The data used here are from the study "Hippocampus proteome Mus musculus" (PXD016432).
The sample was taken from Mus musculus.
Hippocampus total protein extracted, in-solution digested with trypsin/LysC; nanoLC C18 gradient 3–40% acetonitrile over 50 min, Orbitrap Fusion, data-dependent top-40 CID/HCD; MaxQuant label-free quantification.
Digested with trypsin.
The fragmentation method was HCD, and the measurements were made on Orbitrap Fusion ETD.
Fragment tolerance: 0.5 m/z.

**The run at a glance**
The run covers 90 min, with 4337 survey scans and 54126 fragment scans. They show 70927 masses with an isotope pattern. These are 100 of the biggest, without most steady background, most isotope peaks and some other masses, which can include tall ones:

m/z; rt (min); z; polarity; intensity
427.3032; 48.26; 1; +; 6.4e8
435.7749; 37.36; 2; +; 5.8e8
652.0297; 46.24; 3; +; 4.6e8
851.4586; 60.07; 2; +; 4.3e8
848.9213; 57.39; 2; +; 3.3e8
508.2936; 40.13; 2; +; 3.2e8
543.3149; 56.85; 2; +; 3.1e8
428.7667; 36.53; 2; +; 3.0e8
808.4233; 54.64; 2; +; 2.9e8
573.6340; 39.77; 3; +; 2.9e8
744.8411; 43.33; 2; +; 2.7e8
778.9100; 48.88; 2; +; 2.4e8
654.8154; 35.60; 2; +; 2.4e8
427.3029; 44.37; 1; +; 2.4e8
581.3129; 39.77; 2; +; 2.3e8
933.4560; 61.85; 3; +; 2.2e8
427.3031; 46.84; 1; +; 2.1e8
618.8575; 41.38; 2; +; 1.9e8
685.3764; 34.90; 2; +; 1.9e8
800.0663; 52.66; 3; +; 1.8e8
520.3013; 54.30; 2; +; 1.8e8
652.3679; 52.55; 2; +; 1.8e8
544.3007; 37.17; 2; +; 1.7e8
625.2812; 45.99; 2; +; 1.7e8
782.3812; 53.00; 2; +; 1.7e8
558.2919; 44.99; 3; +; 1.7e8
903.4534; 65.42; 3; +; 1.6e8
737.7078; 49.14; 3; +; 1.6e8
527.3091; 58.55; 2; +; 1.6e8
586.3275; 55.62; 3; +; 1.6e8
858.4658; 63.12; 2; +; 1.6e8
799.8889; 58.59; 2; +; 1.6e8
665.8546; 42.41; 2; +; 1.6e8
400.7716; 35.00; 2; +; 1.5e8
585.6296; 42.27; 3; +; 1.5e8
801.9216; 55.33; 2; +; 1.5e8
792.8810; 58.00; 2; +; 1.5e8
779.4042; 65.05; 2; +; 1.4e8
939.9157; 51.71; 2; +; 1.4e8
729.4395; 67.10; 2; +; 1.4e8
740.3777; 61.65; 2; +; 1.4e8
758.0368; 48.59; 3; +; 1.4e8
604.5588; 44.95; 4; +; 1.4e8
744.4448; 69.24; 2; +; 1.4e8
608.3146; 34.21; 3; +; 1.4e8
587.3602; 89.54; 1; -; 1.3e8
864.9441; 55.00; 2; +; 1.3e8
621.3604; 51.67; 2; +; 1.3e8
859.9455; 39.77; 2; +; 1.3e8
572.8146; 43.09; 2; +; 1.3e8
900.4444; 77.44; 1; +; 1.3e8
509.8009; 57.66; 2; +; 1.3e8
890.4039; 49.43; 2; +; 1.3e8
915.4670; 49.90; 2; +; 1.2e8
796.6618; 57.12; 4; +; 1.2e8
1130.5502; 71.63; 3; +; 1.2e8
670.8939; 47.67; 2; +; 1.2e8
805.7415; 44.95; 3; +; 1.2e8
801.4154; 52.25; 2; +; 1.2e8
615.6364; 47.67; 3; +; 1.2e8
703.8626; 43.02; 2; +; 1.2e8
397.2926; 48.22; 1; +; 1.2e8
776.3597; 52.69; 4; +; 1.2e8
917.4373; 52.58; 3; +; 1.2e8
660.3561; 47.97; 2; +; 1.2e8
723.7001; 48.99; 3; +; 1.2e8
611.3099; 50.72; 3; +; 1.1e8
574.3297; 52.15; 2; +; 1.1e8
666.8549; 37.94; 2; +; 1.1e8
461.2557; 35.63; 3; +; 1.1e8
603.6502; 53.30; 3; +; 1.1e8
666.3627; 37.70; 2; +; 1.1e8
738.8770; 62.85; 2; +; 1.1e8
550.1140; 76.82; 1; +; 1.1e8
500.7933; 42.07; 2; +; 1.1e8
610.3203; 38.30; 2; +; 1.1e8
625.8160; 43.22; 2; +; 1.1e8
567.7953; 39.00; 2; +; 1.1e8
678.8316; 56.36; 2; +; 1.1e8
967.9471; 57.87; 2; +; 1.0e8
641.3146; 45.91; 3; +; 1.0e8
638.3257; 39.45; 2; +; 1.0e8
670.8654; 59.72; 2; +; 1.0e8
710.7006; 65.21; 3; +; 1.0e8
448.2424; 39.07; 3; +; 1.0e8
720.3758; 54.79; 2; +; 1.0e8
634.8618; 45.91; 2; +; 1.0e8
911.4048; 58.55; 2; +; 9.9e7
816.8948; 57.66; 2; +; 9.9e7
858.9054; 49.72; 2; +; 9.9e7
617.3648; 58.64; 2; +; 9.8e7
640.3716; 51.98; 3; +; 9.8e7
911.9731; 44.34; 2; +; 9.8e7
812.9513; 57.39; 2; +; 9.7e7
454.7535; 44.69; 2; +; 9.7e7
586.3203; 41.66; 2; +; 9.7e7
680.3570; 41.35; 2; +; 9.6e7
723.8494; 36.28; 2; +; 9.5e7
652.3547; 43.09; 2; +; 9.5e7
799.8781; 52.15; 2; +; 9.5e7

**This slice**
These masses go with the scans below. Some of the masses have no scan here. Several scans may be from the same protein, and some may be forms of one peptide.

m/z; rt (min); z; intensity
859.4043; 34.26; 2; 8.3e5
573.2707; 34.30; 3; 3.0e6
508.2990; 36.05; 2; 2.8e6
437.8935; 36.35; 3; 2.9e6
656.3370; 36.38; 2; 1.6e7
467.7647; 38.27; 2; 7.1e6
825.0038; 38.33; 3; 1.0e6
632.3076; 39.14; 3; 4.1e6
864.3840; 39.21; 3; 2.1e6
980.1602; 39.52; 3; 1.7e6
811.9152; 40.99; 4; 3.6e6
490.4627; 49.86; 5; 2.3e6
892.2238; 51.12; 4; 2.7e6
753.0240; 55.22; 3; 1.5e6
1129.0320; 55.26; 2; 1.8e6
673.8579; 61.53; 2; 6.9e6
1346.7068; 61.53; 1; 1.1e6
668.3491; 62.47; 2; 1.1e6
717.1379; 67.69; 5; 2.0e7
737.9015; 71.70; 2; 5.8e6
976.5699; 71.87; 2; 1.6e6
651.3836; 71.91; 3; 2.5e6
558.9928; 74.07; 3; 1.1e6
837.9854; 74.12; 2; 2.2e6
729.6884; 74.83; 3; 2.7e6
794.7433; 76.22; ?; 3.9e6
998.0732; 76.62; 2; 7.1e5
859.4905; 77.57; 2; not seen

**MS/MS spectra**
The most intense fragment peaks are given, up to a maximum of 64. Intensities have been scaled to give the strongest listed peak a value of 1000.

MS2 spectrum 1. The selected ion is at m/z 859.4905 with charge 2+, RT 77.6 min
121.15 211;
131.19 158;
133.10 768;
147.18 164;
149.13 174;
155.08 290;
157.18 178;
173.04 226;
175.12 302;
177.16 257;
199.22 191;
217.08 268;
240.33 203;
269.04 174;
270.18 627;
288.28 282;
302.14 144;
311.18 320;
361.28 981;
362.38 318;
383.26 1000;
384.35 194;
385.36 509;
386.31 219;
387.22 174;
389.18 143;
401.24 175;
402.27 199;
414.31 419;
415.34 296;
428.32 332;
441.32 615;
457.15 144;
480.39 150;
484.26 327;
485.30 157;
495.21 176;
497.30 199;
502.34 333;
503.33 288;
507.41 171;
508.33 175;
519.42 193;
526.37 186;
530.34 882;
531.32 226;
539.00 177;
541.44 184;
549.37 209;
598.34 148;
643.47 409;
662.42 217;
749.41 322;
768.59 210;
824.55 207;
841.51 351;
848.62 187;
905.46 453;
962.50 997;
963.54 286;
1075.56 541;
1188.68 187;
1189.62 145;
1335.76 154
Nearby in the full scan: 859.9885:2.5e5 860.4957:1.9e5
Best hit: (+43.01)-LIIFILGGVSLNEMR (prob. 0.90)
Protein: Syntaxin-binding protein 1 (Stxbp1, O08599)
Annotation:
157.18  b1+
175.12  y1+
270.18  b2+
383.26  b3+
384.35  b3+ isotope
502.34  a4+
530.34  b4+
531.32  b4+ isotope
549.37  y4+
643.47  b5+
662.42  y5+
749.41  y6+
905.46  y8+
962.50  y9+
963.54  y9+ isotope
1075.56  y10+
1188.68  y11+
1189.62  y11+ isotope
1335.76  y12+

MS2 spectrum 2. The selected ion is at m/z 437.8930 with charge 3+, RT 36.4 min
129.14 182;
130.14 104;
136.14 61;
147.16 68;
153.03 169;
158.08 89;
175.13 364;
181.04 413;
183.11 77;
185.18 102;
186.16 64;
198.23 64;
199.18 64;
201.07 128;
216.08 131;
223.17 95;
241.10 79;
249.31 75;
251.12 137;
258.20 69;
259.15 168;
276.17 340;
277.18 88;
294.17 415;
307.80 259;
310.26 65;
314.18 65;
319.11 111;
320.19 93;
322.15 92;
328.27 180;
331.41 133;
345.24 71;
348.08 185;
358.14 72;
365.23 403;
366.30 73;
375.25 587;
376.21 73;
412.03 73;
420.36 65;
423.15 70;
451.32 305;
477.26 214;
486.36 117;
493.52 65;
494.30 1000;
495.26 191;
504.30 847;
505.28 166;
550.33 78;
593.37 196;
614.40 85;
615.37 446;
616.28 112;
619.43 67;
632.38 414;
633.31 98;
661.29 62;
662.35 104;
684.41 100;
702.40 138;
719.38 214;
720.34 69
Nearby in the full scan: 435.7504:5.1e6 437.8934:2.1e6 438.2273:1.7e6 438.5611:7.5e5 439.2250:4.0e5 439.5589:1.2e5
Best hit: (+43.01)-HIAEVSQEVTR (prob. 0.85)
Protein: Syntaxin-binding protein 1 (Stxbp1, O08599)
Annotation:
153.03  a1+
158.08  y1-NH3+
175.13  y1+
181.04  b1+
183.11  b3++
258.20  y2-H2O+
259.15  y2-NH3+
276.17  y2+
294.17  b2+
365.23  b3+
366.30  b3+ isotope
375.25  y3+
376.21  y3+ isotope
494.30  b4+
495.26  b4+ isotope
504.30  y4+
505.28  y4+ isotope
593.37  b5+
632.38  y5+
633.31  y5+ isotope
662.35  b6-H2O+
702.40  y6-NH3+
719.38  y6+
720.34  y6+ isotope

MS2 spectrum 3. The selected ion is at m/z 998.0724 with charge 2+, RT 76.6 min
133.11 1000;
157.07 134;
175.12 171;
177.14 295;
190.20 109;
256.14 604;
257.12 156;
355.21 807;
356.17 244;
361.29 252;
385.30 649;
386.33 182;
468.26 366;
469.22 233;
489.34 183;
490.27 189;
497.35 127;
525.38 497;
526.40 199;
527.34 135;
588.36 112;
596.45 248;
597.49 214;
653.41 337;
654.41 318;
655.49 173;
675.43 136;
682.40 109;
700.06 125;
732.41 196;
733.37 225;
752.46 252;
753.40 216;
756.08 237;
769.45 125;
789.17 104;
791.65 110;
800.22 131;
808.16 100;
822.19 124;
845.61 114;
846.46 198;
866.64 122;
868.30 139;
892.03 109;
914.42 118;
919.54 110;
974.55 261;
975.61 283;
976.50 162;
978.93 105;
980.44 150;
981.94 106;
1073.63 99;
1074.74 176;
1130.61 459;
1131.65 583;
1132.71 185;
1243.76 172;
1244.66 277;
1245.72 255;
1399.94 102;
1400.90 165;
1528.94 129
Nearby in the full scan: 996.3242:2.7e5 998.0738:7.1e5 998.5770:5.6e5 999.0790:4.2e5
Best hit: (+43.01)-LVVIGAGVIGVELGSVWQR (prob. 0.90)
Protein: Dihydrolipoyl dehydrogenase, mitochondrial (Dld, O08749)
Annotation:
157.07  b1+
175.12  y1+
256.14  b2+
355.21  b3+
356.17  b3+ isotope
468.26  b4+
489.34  y3+
497.35  a5+
525.38  b5+
526.40  b5+ isotope
588.36  y4+
596.45  b6+
653.41  b7+
675.43  y5+
732.41  y6+
752.46  b8+
845.61  y7+
974.55  y8+
1073.63  y9+
1130.61  y10+
1243.76  y11+

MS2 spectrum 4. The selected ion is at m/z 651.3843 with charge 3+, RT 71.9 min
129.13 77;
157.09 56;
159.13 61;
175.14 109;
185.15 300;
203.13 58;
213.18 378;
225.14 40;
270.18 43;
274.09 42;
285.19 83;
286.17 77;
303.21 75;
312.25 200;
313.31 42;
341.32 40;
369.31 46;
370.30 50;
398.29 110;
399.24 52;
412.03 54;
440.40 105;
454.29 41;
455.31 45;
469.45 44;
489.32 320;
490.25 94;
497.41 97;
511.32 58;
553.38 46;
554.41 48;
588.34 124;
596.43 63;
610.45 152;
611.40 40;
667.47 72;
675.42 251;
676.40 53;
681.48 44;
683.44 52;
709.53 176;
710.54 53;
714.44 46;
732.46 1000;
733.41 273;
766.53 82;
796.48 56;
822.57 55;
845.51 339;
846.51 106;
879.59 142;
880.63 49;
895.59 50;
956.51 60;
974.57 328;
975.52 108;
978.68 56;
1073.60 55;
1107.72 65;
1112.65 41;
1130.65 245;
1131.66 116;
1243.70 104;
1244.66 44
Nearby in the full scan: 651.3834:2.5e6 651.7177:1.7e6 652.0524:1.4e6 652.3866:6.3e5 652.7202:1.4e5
Against scan 3, this peptide measures about 43.00 Da lighter. Recurring here: that scan's y4+, y5+, y6+, y7+, y8+, y9+, y10+ and y11+. Shifted by that mass: that scan's b2+ to 213.18, b3+ to 312.25, b6+ to 553.38, b7+ to 610.45, b8+ to 709.53.
Best hit: LVVIGAGVIGVELGSVWQR (prob. 0.99)
Protein: Dihydrolipoyl dehydrogenase, mitochondrial (Dld, O08749)
Annotation:
159.13  immonium W
175.14  y1+
185.15  a2+
213.18  b2+
285.19  y2-H2O+
303.21  y2+
312.25  b3+
412.03  b9++
440.40  b10++
489.32  y3+
490.25  y3+ isotope
553.38  b6+
554.41  b12++
588.34  y4+
610.45  b7+
611.40  b7+ isotope
675.42  y5+
676.40  y5+ isotope
681.48  a8+
709.53  b8+
710.54  b8+ isotope
714.44  y6-H2O+
732.46  y6+
733.41  y6+ isotope
822.57  b9+
845.51  y7+
846.51  y7+ isotope
879.59  b10+
956.51  y8-H2O+
974.57  y8+
975.52  y8+ isotope
978.68  b11+
1073.60  y9+
1107.72  b12+
1112.65  y10-H2O+
1130.65  y10+
1131.66  y10+ isotope
1243.70  y11+
1244.66  y11+ isotope

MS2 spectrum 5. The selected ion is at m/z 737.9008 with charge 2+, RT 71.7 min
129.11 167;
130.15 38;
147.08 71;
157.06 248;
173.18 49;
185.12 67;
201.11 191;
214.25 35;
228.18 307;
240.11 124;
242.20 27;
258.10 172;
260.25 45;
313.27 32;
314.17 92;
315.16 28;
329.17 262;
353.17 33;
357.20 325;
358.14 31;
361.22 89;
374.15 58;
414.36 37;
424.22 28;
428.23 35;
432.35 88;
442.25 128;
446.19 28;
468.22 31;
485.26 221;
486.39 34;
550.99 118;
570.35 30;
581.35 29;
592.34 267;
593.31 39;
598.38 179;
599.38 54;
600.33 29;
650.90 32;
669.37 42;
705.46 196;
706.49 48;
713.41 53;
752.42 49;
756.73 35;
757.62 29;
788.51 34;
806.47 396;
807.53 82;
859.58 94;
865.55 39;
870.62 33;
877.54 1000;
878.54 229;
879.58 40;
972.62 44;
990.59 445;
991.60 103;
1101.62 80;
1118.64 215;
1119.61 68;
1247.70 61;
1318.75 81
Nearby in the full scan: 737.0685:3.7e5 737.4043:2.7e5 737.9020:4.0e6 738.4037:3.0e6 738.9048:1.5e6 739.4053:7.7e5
Best hit: (+43.01)-LAEQIATLC(+57.02)ATLK (prob. 0.85)
Protein: Syntaxin-binding protein 1 (Stxbp1, O08599)
Annotation:
129.11  a1+ or y1-H2O+
147.08  y1+
157.06  b1+
228.18  b2+
242.20  y2-H2O+
260.25  y2+
329.17  a3+
353.17  y6++
357.20  b3+
358.14  b3+ isotope
361.22  y3+
414.36  y4-H2O+
432.35  y4+
468.22  b4-NH3+
485.26  b4+
486.39  b4+ isotope
550.99  y10-H2O++
570.35  a5+
581.35  b5-NH3+
592.34  y5+
593.31  y5+ isotope
598.38  b5+
599.38  b5+ isotope
650.90  y12-H2O++
669.37  b6+
705.46  y6+
706.49  y6+ isotope
752.42  b7-H2O+
788.51  y7-H2O+
806.47  y7+
807.53  y7+ isotope
859.58  y8-H2O+
865.55  b8-H2O+
877.54  y8+
878.54  y8+ isotope
972.62  y9-H2O+
990.59  y9+
991.60  y9+ isotope
1101.62  y10-NH3+
1118.64  y10+
1119.61  y10+ isotope
1247.70  y11+
1318.75  y12+

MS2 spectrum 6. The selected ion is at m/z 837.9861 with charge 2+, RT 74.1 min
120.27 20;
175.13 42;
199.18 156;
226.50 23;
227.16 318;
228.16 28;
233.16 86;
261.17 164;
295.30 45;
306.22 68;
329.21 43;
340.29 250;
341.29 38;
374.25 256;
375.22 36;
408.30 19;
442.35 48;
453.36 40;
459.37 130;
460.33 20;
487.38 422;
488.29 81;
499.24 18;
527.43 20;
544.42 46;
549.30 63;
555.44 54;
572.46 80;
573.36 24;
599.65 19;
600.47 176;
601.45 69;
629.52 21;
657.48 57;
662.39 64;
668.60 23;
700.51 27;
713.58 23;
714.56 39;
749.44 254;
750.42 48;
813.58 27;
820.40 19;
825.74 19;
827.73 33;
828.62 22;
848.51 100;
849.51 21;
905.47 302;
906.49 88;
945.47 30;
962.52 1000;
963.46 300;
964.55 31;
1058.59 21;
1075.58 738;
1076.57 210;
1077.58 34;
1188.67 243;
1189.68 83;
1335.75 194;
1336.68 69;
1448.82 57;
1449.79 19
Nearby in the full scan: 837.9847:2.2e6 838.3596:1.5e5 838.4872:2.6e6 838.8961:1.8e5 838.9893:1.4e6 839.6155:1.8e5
Against scan 1, the neutral mass is about 43.01 Da lighter. Recurring here: scan 1's y4+, y5+, y6+, y8+, y9+, y10+, y11+ and y12+. Moved by the same mass: that scan's b2+ to 227.16, b3+ to 340.29, b4+ to 487.38, b5+ to 600.47.
Best hit: LIIFILGGVSLNEMR (prob. 0.99)
Protein: Syntaxin-binding protein 1 (Stxbp1, O08599)
Annotation:
175.13  y1+
199.18  a2+
227.16  b2+
306.22  y2+
340.29  b3+
453.36  y8++
459.37  a4+
487.38  b4+
488.29  b4+ isotope
549.30  y4+
572.46  a5+
600.47  b5+
601.45  b5+ isotope
662.39  y5+
668.60  y12++
713.58  b6+
749.44  y6+
750.42  y6+ isotope
827.73  b8+
828.62  b8+ isotope
848.51  y7+
849.51  y7+ isotope
905.47  y8+
906.49  y8+ isotope
945.47  y9-NH3+
962.52  y9+
963.46  y9+ isotope
1058.59  y10-NH3+
1075.58  y10+
1076.57  y10+ isotope
1188.67  y11+
1189.68  y11+ isotope
1335.75  y12+
1336.68  y12+ isotope
1448.82  y13+
1449.79  y13+ isotope

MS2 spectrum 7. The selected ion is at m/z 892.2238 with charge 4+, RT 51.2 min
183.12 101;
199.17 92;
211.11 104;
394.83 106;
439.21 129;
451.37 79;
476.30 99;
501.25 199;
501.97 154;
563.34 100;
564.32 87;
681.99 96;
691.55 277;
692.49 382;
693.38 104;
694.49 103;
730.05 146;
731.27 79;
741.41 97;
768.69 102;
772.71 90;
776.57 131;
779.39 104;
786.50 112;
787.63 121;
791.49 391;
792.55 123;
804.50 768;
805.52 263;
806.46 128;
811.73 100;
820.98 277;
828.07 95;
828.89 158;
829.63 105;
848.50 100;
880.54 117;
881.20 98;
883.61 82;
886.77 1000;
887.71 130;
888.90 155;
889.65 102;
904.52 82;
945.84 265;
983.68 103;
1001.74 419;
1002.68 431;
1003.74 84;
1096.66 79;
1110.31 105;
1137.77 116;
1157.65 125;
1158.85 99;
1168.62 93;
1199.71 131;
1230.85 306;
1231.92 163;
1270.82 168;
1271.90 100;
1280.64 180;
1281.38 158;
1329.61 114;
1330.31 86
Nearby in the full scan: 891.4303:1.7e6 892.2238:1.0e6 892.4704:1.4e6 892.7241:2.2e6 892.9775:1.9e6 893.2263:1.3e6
Best hit: LIQHAQIPPEDSEIITNMAH(+57.02)LGVPIVTDSTLR (prob. 0.25) / LIQHAQIPPEDSEIITNM(+57.02)AHLGVPIVTDSTLR (prob. 0.15) / LIQHAQIPPEDSE(+57.02)IITNMAHLGVPIVTDSTLR (prob. 0.15) / LIQHAQIPPED(+57.02)SEIITNMAHLGVPIVTDSTLR (prob. 0.05)
The fragments leave the site open.
Protein: Syntaxin-binding protein 1 (Stxbp1, O08599), if the peptide is right
Annotation (top candidate):
199.17  a2+
451.37  b8++
476.30  y4+
563.34  b5+
691.55  b6+
692.49  y6+
693.38  y6+ isotope
730.05  b13++
768.69  y14++
776.57  a7+
786.50  b14++ or b7-H2O+
787.63  b7-NH3+
791.49  y7+
792.55  y7+ isotope
804.50  b7+
805.52  b7+ isotope
904.52  y8+
983.68  y9-H2O+
1001.74  y9+
1157.65  y11+
1270.82  y12+
1271.90  y12+ isotope
1329.61  b12+

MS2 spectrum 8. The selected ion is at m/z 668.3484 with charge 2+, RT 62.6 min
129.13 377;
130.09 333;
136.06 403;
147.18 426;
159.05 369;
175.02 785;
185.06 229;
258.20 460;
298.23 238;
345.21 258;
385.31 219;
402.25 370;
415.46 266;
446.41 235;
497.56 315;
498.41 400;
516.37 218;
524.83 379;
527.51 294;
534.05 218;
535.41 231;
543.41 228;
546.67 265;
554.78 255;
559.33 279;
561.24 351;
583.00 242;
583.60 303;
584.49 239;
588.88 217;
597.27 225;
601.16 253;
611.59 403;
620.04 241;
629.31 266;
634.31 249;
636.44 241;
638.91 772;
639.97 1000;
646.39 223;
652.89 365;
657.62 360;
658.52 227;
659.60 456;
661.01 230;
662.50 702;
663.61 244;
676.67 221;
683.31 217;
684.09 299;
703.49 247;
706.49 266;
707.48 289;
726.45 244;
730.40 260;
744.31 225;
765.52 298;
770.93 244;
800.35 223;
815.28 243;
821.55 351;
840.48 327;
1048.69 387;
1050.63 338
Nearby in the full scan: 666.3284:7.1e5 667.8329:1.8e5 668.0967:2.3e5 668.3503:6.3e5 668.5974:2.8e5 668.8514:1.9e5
Best hit: (+43.01)-MIGGLFIYNHK (prob. 0.85)
Protein: AP-2 complex subunit mu (Ap2m1, P84091)
Annotation:
129.13  y1-H2O+
136.06  immonium Y
147.18  y1+ or a1+
175.02  b1+
345.21  b3+
402.25  b4+
524.83  y9++
543.41  y4-H2O+
561.24  y4+
659.60  precursor-H2O++
662.50  b6+
663.61  b6+ isotope
821.55  y6+
1048.69  y9+

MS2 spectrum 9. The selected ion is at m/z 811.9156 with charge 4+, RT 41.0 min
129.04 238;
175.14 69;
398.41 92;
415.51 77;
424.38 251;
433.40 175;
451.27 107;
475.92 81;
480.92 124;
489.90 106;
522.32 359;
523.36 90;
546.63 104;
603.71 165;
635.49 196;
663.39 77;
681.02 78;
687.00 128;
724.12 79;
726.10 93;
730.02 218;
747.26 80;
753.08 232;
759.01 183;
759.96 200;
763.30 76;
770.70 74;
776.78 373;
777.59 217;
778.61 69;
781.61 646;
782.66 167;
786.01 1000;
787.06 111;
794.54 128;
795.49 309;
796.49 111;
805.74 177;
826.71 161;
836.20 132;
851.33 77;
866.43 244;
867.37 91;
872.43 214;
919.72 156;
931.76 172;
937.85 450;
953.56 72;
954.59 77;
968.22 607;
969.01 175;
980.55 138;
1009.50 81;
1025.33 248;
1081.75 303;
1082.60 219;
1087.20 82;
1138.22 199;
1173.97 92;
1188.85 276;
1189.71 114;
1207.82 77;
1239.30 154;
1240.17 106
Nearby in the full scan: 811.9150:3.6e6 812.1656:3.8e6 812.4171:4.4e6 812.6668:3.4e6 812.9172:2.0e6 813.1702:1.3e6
Best hit: NSKPVHTTILNPHIHLM(+57.02)GDESAC(+57.02)IAYIR (prob. 0.30) / NSKPVHTTILNPHIH(+57.02)LMGDESAC(+57.02)IAYIR (prob. 0.20) / NSKPVHTTILNPH(+57.02)IHLMGDESAC(+57.02)IAYIR (prob. 0.15) / NSKPVHTTILNPHIHLMGD(+57.02)ESAC(+57.02)IAYIR (prob. 0.05)
The fragments leave the site open.
Protein: Calcium/calmodulin-dependent protein kinase type II subunit alpha (Camk2a, P11798), if the peptide is right
Annotation (top candidate):
175.14  y1+
398.41  y6++
433.40  b8++ or y3-H2O+
451.27  y3+
489.90  b9++
522.32  y4+
523.36  y4+ isotope
546.63  b10++
635.49  y5+
663.39  b6+
681.02  y17+++
776.78  b14++
795.49  y6+
796.49  y6+ isotope
866.43  y7+
867.37  y7+ isotope
953.56  y8+
1082.60  y9+

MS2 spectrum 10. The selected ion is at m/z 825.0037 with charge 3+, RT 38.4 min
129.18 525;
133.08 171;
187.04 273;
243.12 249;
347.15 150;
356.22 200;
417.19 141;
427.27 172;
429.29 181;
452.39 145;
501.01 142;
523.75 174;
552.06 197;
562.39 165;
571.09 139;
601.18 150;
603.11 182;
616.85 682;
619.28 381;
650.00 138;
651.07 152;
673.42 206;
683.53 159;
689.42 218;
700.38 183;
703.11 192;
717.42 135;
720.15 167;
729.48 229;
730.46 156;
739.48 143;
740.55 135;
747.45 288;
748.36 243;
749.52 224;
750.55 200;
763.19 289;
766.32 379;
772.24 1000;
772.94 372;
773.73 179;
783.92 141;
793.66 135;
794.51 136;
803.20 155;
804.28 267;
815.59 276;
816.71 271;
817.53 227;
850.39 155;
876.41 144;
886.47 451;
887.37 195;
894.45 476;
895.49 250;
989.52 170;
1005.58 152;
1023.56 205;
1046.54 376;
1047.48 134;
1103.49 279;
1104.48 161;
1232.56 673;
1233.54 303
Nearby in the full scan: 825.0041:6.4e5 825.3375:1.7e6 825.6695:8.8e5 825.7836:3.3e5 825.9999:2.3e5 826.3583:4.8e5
Best hit: GGGVHYEDAC(+57.02)GELE(+57.02)FGDDETMK (prob. 0.15) / GGGVHYEDAC(+57.02)GELEFGDDETM(+57.02)K (prob. 0.10)
The fragments leave the site open.
Protein: Sodium/calcium exchanger 2 (Slc8a2, Q8K596), if the peptide is right
Annotation (top candidate):
129.18  y1-H2O+
523.75  b10++
616.85  b12++
673.42  b13++
700.38  b7+
766.32  b14++
794.51  y13++
886.47  b9+
1046.54  b10+
1047.48  b10+ isotope
1103.49  b11+
1104.48  b11+ isotope
1232.56  b12+
1233.54  b12+ isotope

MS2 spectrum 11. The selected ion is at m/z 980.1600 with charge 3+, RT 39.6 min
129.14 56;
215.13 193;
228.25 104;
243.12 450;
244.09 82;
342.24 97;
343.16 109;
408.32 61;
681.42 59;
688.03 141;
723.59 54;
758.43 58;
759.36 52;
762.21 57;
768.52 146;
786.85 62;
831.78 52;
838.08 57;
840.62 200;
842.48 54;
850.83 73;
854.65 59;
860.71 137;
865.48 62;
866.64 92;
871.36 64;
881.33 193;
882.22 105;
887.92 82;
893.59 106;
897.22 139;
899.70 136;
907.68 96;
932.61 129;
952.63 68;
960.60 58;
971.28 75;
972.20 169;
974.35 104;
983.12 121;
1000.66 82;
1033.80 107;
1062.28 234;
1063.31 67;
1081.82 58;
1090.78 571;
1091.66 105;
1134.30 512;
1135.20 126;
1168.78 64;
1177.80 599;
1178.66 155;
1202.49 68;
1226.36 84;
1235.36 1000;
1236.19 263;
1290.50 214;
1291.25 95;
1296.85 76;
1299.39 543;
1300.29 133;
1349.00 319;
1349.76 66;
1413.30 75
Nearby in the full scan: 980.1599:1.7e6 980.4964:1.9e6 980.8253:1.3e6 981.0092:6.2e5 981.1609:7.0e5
Best hit: IEVQDSSGGTTALRPSASTQALSSSVSSSK (prob. 0.99)
Protein: DNA damage-binding protein 1 (Ddb1, Q3U1J4)
Annotation:
129.14  y1-H2O+
215.13  a2+
243.12  b2+
342.24  b3+
408.32  y4+
681.42  y7+
762.21  y16++
768.52  y8+
840.62  y17++
866.64  y27+++
881.33  y9+
882.22  y9+ isotope
887.92  y18-H2O++
897.22  y18++
899.70  y28+++
932.61  y19++
952.63  y10+
983.12  y20++
1033.80  y21++
1062.28  y22++
1090.78  y23++
1134.30  y24++
1168.78  y25-H2O++
1177.80  y25++
1235.36  y26++
1299.39  y27++
1349.00  y28++
1413.30  y29++

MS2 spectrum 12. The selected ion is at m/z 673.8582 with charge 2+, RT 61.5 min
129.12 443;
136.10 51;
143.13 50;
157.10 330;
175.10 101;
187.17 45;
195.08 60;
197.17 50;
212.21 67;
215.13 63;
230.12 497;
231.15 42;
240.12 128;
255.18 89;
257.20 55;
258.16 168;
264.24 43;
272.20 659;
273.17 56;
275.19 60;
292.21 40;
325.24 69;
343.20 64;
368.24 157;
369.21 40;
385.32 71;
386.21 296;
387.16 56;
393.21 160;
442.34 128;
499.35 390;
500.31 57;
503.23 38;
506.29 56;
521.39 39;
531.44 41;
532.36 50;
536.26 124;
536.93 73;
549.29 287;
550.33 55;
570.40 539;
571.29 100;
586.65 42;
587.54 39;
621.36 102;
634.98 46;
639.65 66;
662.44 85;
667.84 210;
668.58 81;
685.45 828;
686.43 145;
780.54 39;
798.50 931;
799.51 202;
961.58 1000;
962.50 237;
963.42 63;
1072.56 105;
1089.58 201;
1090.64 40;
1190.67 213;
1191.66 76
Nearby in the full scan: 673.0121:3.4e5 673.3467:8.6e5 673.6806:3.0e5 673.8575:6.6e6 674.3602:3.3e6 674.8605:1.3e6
Best hit: (+43.01)-ITQYLDAGGIPR (prob. 0.85)
Protein: Calcium/calmodulin-dependent protein kinase type II subunit alpha (Camk2a, P11798)
Annotation:
129.12  a1+
136.10  immonium Y
157.10  b1+
175.10  y1+
230.12  a2+
240.12  b2-H2O+
255.18  y2-NH3+
258.16  b2+
272.20  y2+
343.20  y7++
368.24  b3-H2O+ or y3-NH3+
385.32  y3+
386.21  b3+
387.16  b3+ isotope
442.34  y4+
499.35  y5+
500.31  y5+ isotope
521.39  a4+
531.44  b4-H2O+
532.36  b4-NH3+
549.29  b4+
550.33  b4+ isotope
570.40  y6+
571.29  y6+ isotope
662.44  b5+
685.45  y7+
686.43  y7+ isotope
780.54  y8-H2O+
798.50  y8+
799.51  y8+ isotope
961.58  y9+
962.50  b9+
963.42  b9+ isotope
1072.56  y10-NH3+
1089.58  y10+
1090.64  y10+ isotope
1190.67  y11+
1191.66  y11+ isotope

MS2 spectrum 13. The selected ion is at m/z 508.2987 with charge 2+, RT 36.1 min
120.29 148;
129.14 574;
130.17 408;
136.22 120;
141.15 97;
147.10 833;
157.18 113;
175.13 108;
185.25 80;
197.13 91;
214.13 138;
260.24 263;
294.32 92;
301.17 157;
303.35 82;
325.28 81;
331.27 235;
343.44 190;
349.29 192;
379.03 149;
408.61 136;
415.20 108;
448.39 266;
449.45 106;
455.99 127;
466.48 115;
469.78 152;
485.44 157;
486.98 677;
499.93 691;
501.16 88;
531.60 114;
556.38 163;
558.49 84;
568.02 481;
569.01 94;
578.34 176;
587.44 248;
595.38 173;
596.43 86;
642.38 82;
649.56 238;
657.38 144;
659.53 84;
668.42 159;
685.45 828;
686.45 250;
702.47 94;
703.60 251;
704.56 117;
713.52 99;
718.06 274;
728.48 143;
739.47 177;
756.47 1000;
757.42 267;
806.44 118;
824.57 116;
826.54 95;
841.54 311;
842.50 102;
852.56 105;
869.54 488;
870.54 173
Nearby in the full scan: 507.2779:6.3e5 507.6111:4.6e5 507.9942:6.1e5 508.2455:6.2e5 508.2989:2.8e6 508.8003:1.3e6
Best hit: (+43.01)-RITAAEALK (prob. 0.15) / RITADQALK (prob. 0.10)
More than one sequence is compatible with the scan.
Protein: Calcium/calmodulin-dependent protein kinase type II subunit alpha (Camk2a, P11798), if the peptide is right
Annotation (top candidate):
129.14  y1-H2O+
147.10  y1+
260.24  y2+
331.27  y3+
556.38  b5+
668.42  b6-NH3+
685.45  b6+
739.47  b7-NH3+
756.47  b7+
757.42  b7+ isotope
869.54  b8+
870.54  b8+ isotope

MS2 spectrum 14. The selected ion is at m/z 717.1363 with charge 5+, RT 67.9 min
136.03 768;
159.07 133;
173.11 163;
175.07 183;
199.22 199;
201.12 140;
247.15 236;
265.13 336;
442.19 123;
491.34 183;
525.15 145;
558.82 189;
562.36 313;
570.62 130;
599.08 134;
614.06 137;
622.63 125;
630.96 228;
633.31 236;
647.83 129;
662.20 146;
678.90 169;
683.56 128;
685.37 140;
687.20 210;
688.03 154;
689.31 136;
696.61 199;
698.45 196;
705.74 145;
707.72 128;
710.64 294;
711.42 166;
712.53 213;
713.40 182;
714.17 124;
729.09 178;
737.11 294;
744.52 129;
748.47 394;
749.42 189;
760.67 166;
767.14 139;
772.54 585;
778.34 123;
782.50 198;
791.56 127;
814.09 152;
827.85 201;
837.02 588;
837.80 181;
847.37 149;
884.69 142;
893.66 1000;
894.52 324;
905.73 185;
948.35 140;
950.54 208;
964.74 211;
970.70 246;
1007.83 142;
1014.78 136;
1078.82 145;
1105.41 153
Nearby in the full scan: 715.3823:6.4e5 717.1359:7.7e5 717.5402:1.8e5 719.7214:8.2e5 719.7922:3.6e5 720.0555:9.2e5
Best hit: EYYSEADASHC(+57.02)IQQILEAVLHC(+57.02)HQMGVVHR picked at isotope +1 (prob. 0.60) / EYYSEADASHC(+57.02)IQQ(+0.98)ILEAVLHC(+57.02)HQMGVVHR (prob. 0.10) / EYYSEADASHC(+57.02)IQQILEAVLHC(+57.02)HQ(+0.98)MGVVHR (prob. 0.10) / EYYSEADASHC(+57.02)IQ(+0.98)QILEAVLHC(+57.02)HQMGVVHR (prob. 0.10)
Protein: Calcium/calmodulin-dependent protein kinase type II subunit alpha (Camk2a, P11798) (or a close relative)
Annotation (top candidate):
136.03  immonium Y
175.07  y1+
265.13  a2+
525.15  b4-H2O+
562.36  y9++
630.96  y10++
698.45  y6+
737.11  y12++
772.54  y13++
837.02  y14++
893.66  y15++
970.70  y25+++

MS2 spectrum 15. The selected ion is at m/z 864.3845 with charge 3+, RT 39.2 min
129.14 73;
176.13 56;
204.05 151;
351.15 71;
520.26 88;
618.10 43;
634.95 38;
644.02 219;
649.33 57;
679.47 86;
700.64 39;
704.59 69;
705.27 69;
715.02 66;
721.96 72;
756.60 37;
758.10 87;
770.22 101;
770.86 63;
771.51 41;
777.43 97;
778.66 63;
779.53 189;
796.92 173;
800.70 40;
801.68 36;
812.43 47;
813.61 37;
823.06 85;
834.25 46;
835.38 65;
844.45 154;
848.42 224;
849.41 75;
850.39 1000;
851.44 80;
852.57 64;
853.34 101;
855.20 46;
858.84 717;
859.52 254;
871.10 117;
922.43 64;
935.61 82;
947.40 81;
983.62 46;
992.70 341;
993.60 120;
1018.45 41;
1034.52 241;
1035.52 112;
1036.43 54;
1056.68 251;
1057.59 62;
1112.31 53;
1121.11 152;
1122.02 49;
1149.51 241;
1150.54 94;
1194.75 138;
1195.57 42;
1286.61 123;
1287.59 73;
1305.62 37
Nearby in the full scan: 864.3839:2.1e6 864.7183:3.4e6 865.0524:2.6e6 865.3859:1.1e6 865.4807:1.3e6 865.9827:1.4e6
Best hit: (+43.01)-C(+57.02)FEKNEAIQAAHDSVAQEGQC(+57.02)R (prob. 0.90)
Protein: Ubiquitin carboxyl-terminal hydrolase isozyme L1 (Uchl1, Q9R0P9)
Annotation:
176.13  a1+
204.05  b1+
351.15  b2+
520.26  y4+
634.95  y11-H2O++
644.02  y11++
649.33  y5+
679.47  y12++
705.27  b5-NH3+
715.02  y13++
721.96  b12++
777.43  y6+
779.53  b13++
796.92  y21+++
823.06  b14++
835.38  y15++
848.42  y7+
849.41  y7+ isotope
858.84  precursor-H2O+++
871.10  y16++
922.43  b7+
935.61  y17++
947.40  y8+
983.62  y18-H2O++
992.70  y18++
1018.45  b8-NH3+
1034.52  y9+
1056.68  y19++
1121.11  y20++
1149.51  y10+
1150.54  y10+ isotope
1194.75  y21++
1286.61  y11+
1305.62  b11+

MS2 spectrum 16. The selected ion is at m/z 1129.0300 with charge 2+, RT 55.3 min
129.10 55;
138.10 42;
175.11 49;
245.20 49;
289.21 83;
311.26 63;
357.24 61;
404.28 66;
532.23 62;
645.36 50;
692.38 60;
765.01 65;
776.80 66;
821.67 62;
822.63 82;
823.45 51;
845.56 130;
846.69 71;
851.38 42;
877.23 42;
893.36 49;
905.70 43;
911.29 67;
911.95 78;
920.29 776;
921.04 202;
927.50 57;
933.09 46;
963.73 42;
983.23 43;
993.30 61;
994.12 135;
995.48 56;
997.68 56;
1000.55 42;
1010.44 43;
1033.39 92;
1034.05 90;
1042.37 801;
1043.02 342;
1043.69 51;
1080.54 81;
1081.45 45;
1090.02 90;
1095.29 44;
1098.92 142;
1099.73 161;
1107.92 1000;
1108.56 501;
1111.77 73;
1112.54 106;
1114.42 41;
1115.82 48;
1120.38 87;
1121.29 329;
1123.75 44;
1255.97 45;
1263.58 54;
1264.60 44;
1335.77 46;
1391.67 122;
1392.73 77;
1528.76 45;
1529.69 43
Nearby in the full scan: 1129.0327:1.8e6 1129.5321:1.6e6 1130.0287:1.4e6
Best hit: (+43.01)-MPFPVNHGASSEDSLLQDAAK (prob. 0.85)
Protein: Ubiquitin carboxyl-terminal hydrolase isozyme L1 (Uchl1, Q9R0P9)
Annotation:
129.10  y1-H2O+
175.11  b1+
289.21  y3+
404.28  y4+
532.23  y5+
645.36  y6+
765.01  y15++
845.56  y8+
846.69  y8+ isotope
920.29  y18++
1042.37  y20++
1120.38  precursor-H2O++
1263.58  y12+
1264.60  y12+ isotope
1391.67  y14+
1392.73  y14+ isotope
1528.76  y15+
1529.69  y15+ isotope

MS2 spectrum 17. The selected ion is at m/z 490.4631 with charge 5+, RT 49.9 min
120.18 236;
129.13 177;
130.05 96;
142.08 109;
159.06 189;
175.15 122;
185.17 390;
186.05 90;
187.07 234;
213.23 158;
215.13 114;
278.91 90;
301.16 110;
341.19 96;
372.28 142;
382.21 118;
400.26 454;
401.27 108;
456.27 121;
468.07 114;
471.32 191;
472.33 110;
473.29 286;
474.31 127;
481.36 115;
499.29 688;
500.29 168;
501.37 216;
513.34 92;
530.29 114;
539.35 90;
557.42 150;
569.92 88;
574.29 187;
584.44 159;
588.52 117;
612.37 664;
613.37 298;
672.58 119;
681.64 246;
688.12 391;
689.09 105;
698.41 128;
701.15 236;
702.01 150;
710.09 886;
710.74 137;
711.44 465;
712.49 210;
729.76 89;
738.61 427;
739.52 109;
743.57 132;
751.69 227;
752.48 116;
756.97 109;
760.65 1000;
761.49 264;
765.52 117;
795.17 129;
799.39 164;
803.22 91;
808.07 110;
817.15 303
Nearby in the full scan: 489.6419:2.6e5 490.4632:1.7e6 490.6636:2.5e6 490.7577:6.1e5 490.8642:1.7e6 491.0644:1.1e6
Best hit: QGQGQLVTC(+57.02)SGAFK(+43.01)EGSLRIIR (prob. 0.70)
Protein: DNA damage-binding protein 1 (Ddb1, Q3U1J4), if the peptide is right
Annotation:
120.18  immonium F
175.15  y1+
481.36  b5-H2O+
499.29  b5+
500.29  b5+ isotope
557.42  y4+
612.37  b6+
613.37  b6+ isotope
711.44  b7+
712.49  b7+ isotope

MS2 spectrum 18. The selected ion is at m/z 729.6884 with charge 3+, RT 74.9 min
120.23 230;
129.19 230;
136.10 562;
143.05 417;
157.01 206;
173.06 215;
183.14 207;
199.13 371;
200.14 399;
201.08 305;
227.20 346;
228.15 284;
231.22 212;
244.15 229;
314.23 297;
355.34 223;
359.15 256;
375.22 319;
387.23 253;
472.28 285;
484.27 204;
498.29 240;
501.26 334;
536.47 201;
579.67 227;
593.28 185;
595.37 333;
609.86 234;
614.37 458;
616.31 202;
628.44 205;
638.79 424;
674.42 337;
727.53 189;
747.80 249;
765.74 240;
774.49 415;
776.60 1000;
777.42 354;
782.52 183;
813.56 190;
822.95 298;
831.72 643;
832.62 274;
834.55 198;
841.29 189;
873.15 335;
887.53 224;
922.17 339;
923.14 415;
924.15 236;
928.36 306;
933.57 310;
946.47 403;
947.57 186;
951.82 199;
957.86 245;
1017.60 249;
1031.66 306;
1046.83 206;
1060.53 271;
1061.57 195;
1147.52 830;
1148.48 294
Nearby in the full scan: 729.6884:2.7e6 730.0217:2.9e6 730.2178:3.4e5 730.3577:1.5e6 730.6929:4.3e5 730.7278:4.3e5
Best hit: (+43.01)-VTEQLIEAISNGDFESYTK (prob. 0.80)
Protein: Calcium/calmodulin-dependent protein kinase type II subunit alpha (Camk2a, P11798), if the peptide is right
Annotation:
120.23  immonium F
129.19  y1-H2O+
136.10  immonium Y
143.05  b1+
231.22  y2-NH3+
244.15  b2+
314.23  y5++
484.27  b4-NH3+
498.29  y4+
501.26  b4+
614.37  b5+
727.53  b6+
774.49  y6+
946.47  y8+
947.57  y8+ isotope
1060.53  y9+
1061.57  y9+ isotope
1147.52  y10+
1148.48  y10+ isotope

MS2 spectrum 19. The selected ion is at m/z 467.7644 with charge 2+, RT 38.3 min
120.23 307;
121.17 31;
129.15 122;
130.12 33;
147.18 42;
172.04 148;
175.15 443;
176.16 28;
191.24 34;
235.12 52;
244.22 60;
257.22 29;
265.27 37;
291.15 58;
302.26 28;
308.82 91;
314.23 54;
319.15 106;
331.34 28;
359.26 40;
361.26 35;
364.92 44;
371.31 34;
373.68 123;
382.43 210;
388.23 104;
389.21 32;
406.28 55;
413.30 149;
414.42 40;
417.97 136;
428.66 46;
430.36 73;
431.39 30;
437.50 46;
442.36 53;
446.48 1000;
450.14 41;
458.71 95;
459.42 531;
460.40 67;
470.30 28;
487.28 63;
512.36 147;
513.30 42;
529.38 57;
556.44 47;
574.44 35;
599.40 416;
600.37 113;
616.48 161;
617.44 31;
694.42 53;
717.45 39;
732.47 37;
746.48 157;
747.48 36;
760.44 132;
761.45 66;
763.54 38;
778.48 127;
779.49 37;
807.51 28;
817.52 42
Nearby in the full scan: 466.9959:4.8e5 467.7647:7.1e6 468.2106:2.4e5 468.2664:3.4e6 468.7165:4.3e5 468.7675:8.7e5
Best hit: (+43.01)-GAFSVVRR (prob. 0.85)
Protein: Calcium/calmodulin-dependent protein kinase type II subunit alpha (Camk2a, P11798) (or a close relative)
Annotation:
120.23  immonium F
172.04  b2+
175.15  y1+
291.15  a3+
308.82  y5++
314.23  y2-NH3+
319.15  b3+
331.34  y2+
382.43  y6++
388.23  b4-H2O+
389.21  b4-H2O+ isotope
406.28  b4+
413.30  y3-NH3+
414.42  y3-NH3+ isotope
417.97  y7++
430.36  y3+
458.71  precursor-H2O++
487.28  b5-H2O+
512.36  y4-NH3+
513.30  y4-NH3+ isotope
529.38  y4+
599.40  y5-NH3+
600.37  y5-NH3+ isotope
616.48  y5+
617.44  y5+ isotope
732.47  a7+
746.48  y6-NH3+
747.48  y6-NH3+ isotope
760.44  b7+
761.45  b7+ isotope
763.54  y6+
817.52  y7-NH3+

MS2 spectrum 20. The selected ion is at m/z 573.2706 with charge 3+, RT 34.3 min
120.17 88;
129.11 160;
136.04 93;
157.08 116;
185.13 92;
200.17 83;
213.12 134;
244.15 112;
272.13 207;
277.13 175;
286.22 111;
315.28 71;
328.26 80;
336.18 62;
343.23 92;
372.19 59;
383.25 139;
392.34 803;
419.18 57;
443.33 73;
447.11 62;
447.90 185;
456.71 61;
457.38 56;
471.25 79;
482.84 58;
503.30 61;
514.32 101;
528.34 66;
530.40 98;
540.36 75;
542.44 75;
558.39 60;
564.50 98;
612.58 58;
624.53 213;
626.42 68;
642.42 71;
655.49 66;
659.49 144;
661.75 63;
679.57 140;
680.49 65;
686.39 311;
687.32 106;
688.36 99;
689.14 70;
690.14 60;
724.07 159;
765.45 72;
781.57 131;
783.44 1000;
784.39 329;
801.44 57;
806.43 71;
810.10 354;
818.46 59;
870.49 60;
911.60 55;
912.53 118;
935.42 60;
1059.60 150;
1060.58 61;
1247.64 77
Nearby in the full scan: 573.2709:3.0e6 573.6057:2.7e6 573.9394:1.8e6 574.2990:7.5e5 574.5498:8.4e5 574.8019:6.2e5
Best hit: VGDAQGMFEPDGGGRPK (prob. 0.99)
Protein: Sodium/calcium exchanger 2 (Slc8a2, Q8K596)
Annotation:
120.17  immonium F
129.11  a2+ or y1-H2O+
157.08  b2+
244.15  y2+
272.13  b3+
286.22  y6++
343.23  b4+
383.25  y3-NH3+ or y8-H2O++
392.34  y8++
447.90  y9-H2O++
456.71  y9++
457.38  y4+
471.25  b5+
514.32  y5+
528.34  b6+
530.40  y10++
624.53  y12++
679.57  y13-H2O++
686.39  y7+
687.32  y7+ isotope
724.07  y14++
765.45  y8-H2O+
781.57  y15++
783.44  y8+
784.39  y8+ isotope
806.43  b8+
810.10  y16++
912.53  y9+
935.42  b9+
1059.60  y10+
1060.58  y10+ isotope
1247.64  y12+

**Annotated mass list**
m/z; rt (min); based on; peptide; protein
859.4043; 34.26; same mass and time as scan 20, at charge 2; VGDAQGMFEPDGGGRPK; Slc8a2
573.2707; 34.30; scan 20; VGDAQGMFEPDGGGRPK; Slc8a2
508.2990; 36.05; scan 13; (+43.01)-RITAAEALK (only a guess); Camk2a, if the peptide is right
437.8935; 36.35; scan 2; (+43.01)-HIAEVSQEVTR; Stxbp1
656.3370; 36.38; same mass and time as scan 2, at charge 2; (+43.01)-HIAEVSQEVTR; Stxbp1
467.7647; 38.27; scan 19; (+43.01)-GAFSVVRR; Camk2a (or a close relative)
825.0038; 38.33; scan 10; GGGVHYEDAC(+57.02)GELE(+57.02)FGDDETMK (only a guess); Slc8a2, if the peptide is right
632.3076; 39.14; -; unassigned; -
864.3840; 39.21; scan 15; (+43.01)-C(+57.02)FEKNEAIQAAHDSVAQEGQC(+57.02)R; Uchl1
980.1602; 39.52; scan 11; IEVQDSSGGTTALRPSASTQALSSSVSSSK; Ddb1
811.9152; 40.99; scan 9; NSKPVHTTILNPHIHLM(+57.02)GDESAC(+57.02)IAYIR (only a guess); Camk2a, if the peptide is right
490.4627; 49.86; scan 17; QGQGQLVTC(+57.02)SGAFK(+43.01)EGSLRIIR (uncertain); Ddb1, if the peptide is right
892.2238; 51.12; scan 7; LIQHAQIPPEDSEIITNMAH(+57.02)LGVPIVTDSTLR (only a guess); Stxbp1, if the peptide is right
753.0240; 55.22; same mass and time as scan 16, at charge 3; (+43.01)-MPFPVNHGASSEDSLLQDAAK; Uchl1
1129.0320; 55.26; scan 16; (+43.01)-MPFPVNHGASSEDSLLQDAAK; Uchl1
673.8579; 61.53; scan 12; (+43.01)-ITQYLDAGGIPR; Camk2a
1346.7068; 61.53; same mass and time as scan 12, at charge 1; (+43.01)-ITQYLDAGGIPR; Camk2a
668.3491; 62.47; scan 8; (+43.01)-MIGGLFIYNHK; Ap2m1
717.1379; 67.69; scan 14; EYYSEADASHC(+57.02)IQQILEAVLHC(+57.02)HQMGVVHR picked at isotope +1 (modification uncertain); Camk2a (or a close relative)
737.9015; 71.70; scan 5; (+43.01)-LAEQIATLC(+57.02)ATLK; Stxbp1
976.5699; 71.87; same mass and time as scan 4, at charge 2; LVVIGAGVIGVELGSVWQR; Dld
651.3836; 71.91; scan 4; LVVIGAGVIGVELGSVWQR; Dld
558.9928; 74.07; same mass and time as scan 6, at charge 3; LIIFILGGVSLNEMR; Stxbp1
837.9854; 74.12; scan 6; LIIFILGGVSLNEMR; Stxbp1
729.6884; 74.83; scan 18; (+43.01)-VTEQLIEAISNGDFESYTK (uncertain); Camk2a, if the peptide is right
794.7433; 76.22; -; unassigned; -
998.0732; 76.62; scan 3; (+43.01)-LVVIGAGVIGVELGSVWQR; Dld
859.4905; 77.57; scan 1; (+43.01)-LIIFILGGVSLNEMR; Stxbp1

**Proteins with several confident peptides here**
- Scans 1, 2, 5 and 6: 3 peptides of Syntaxin-binding protein 1 (Stxbp1, O08599). These scans cover residues 172-184, 295-305 and 537-551 of its 594 residues. Scan 7 may belong here too.
- Scans 12, 14 and 19: 3 peptides of Calcium/calmodulin-dependent protein kinase type II subunit alpha (Camk2a, P11798). These scans cover residues 22-29, 105-134 and 434-445 of its 478 residues. 2 of the peptides could also come from a close relative. Scans 9, 13 and 18 may belong here too.
- Scans 15 and 16: 2 peptides of Ubiquitin carboxyl-terminal hydrolase isozyme L1 (Uchl1, Q9R0P9). These scans cover residues 132-153 and 179-199 of its 223 residues.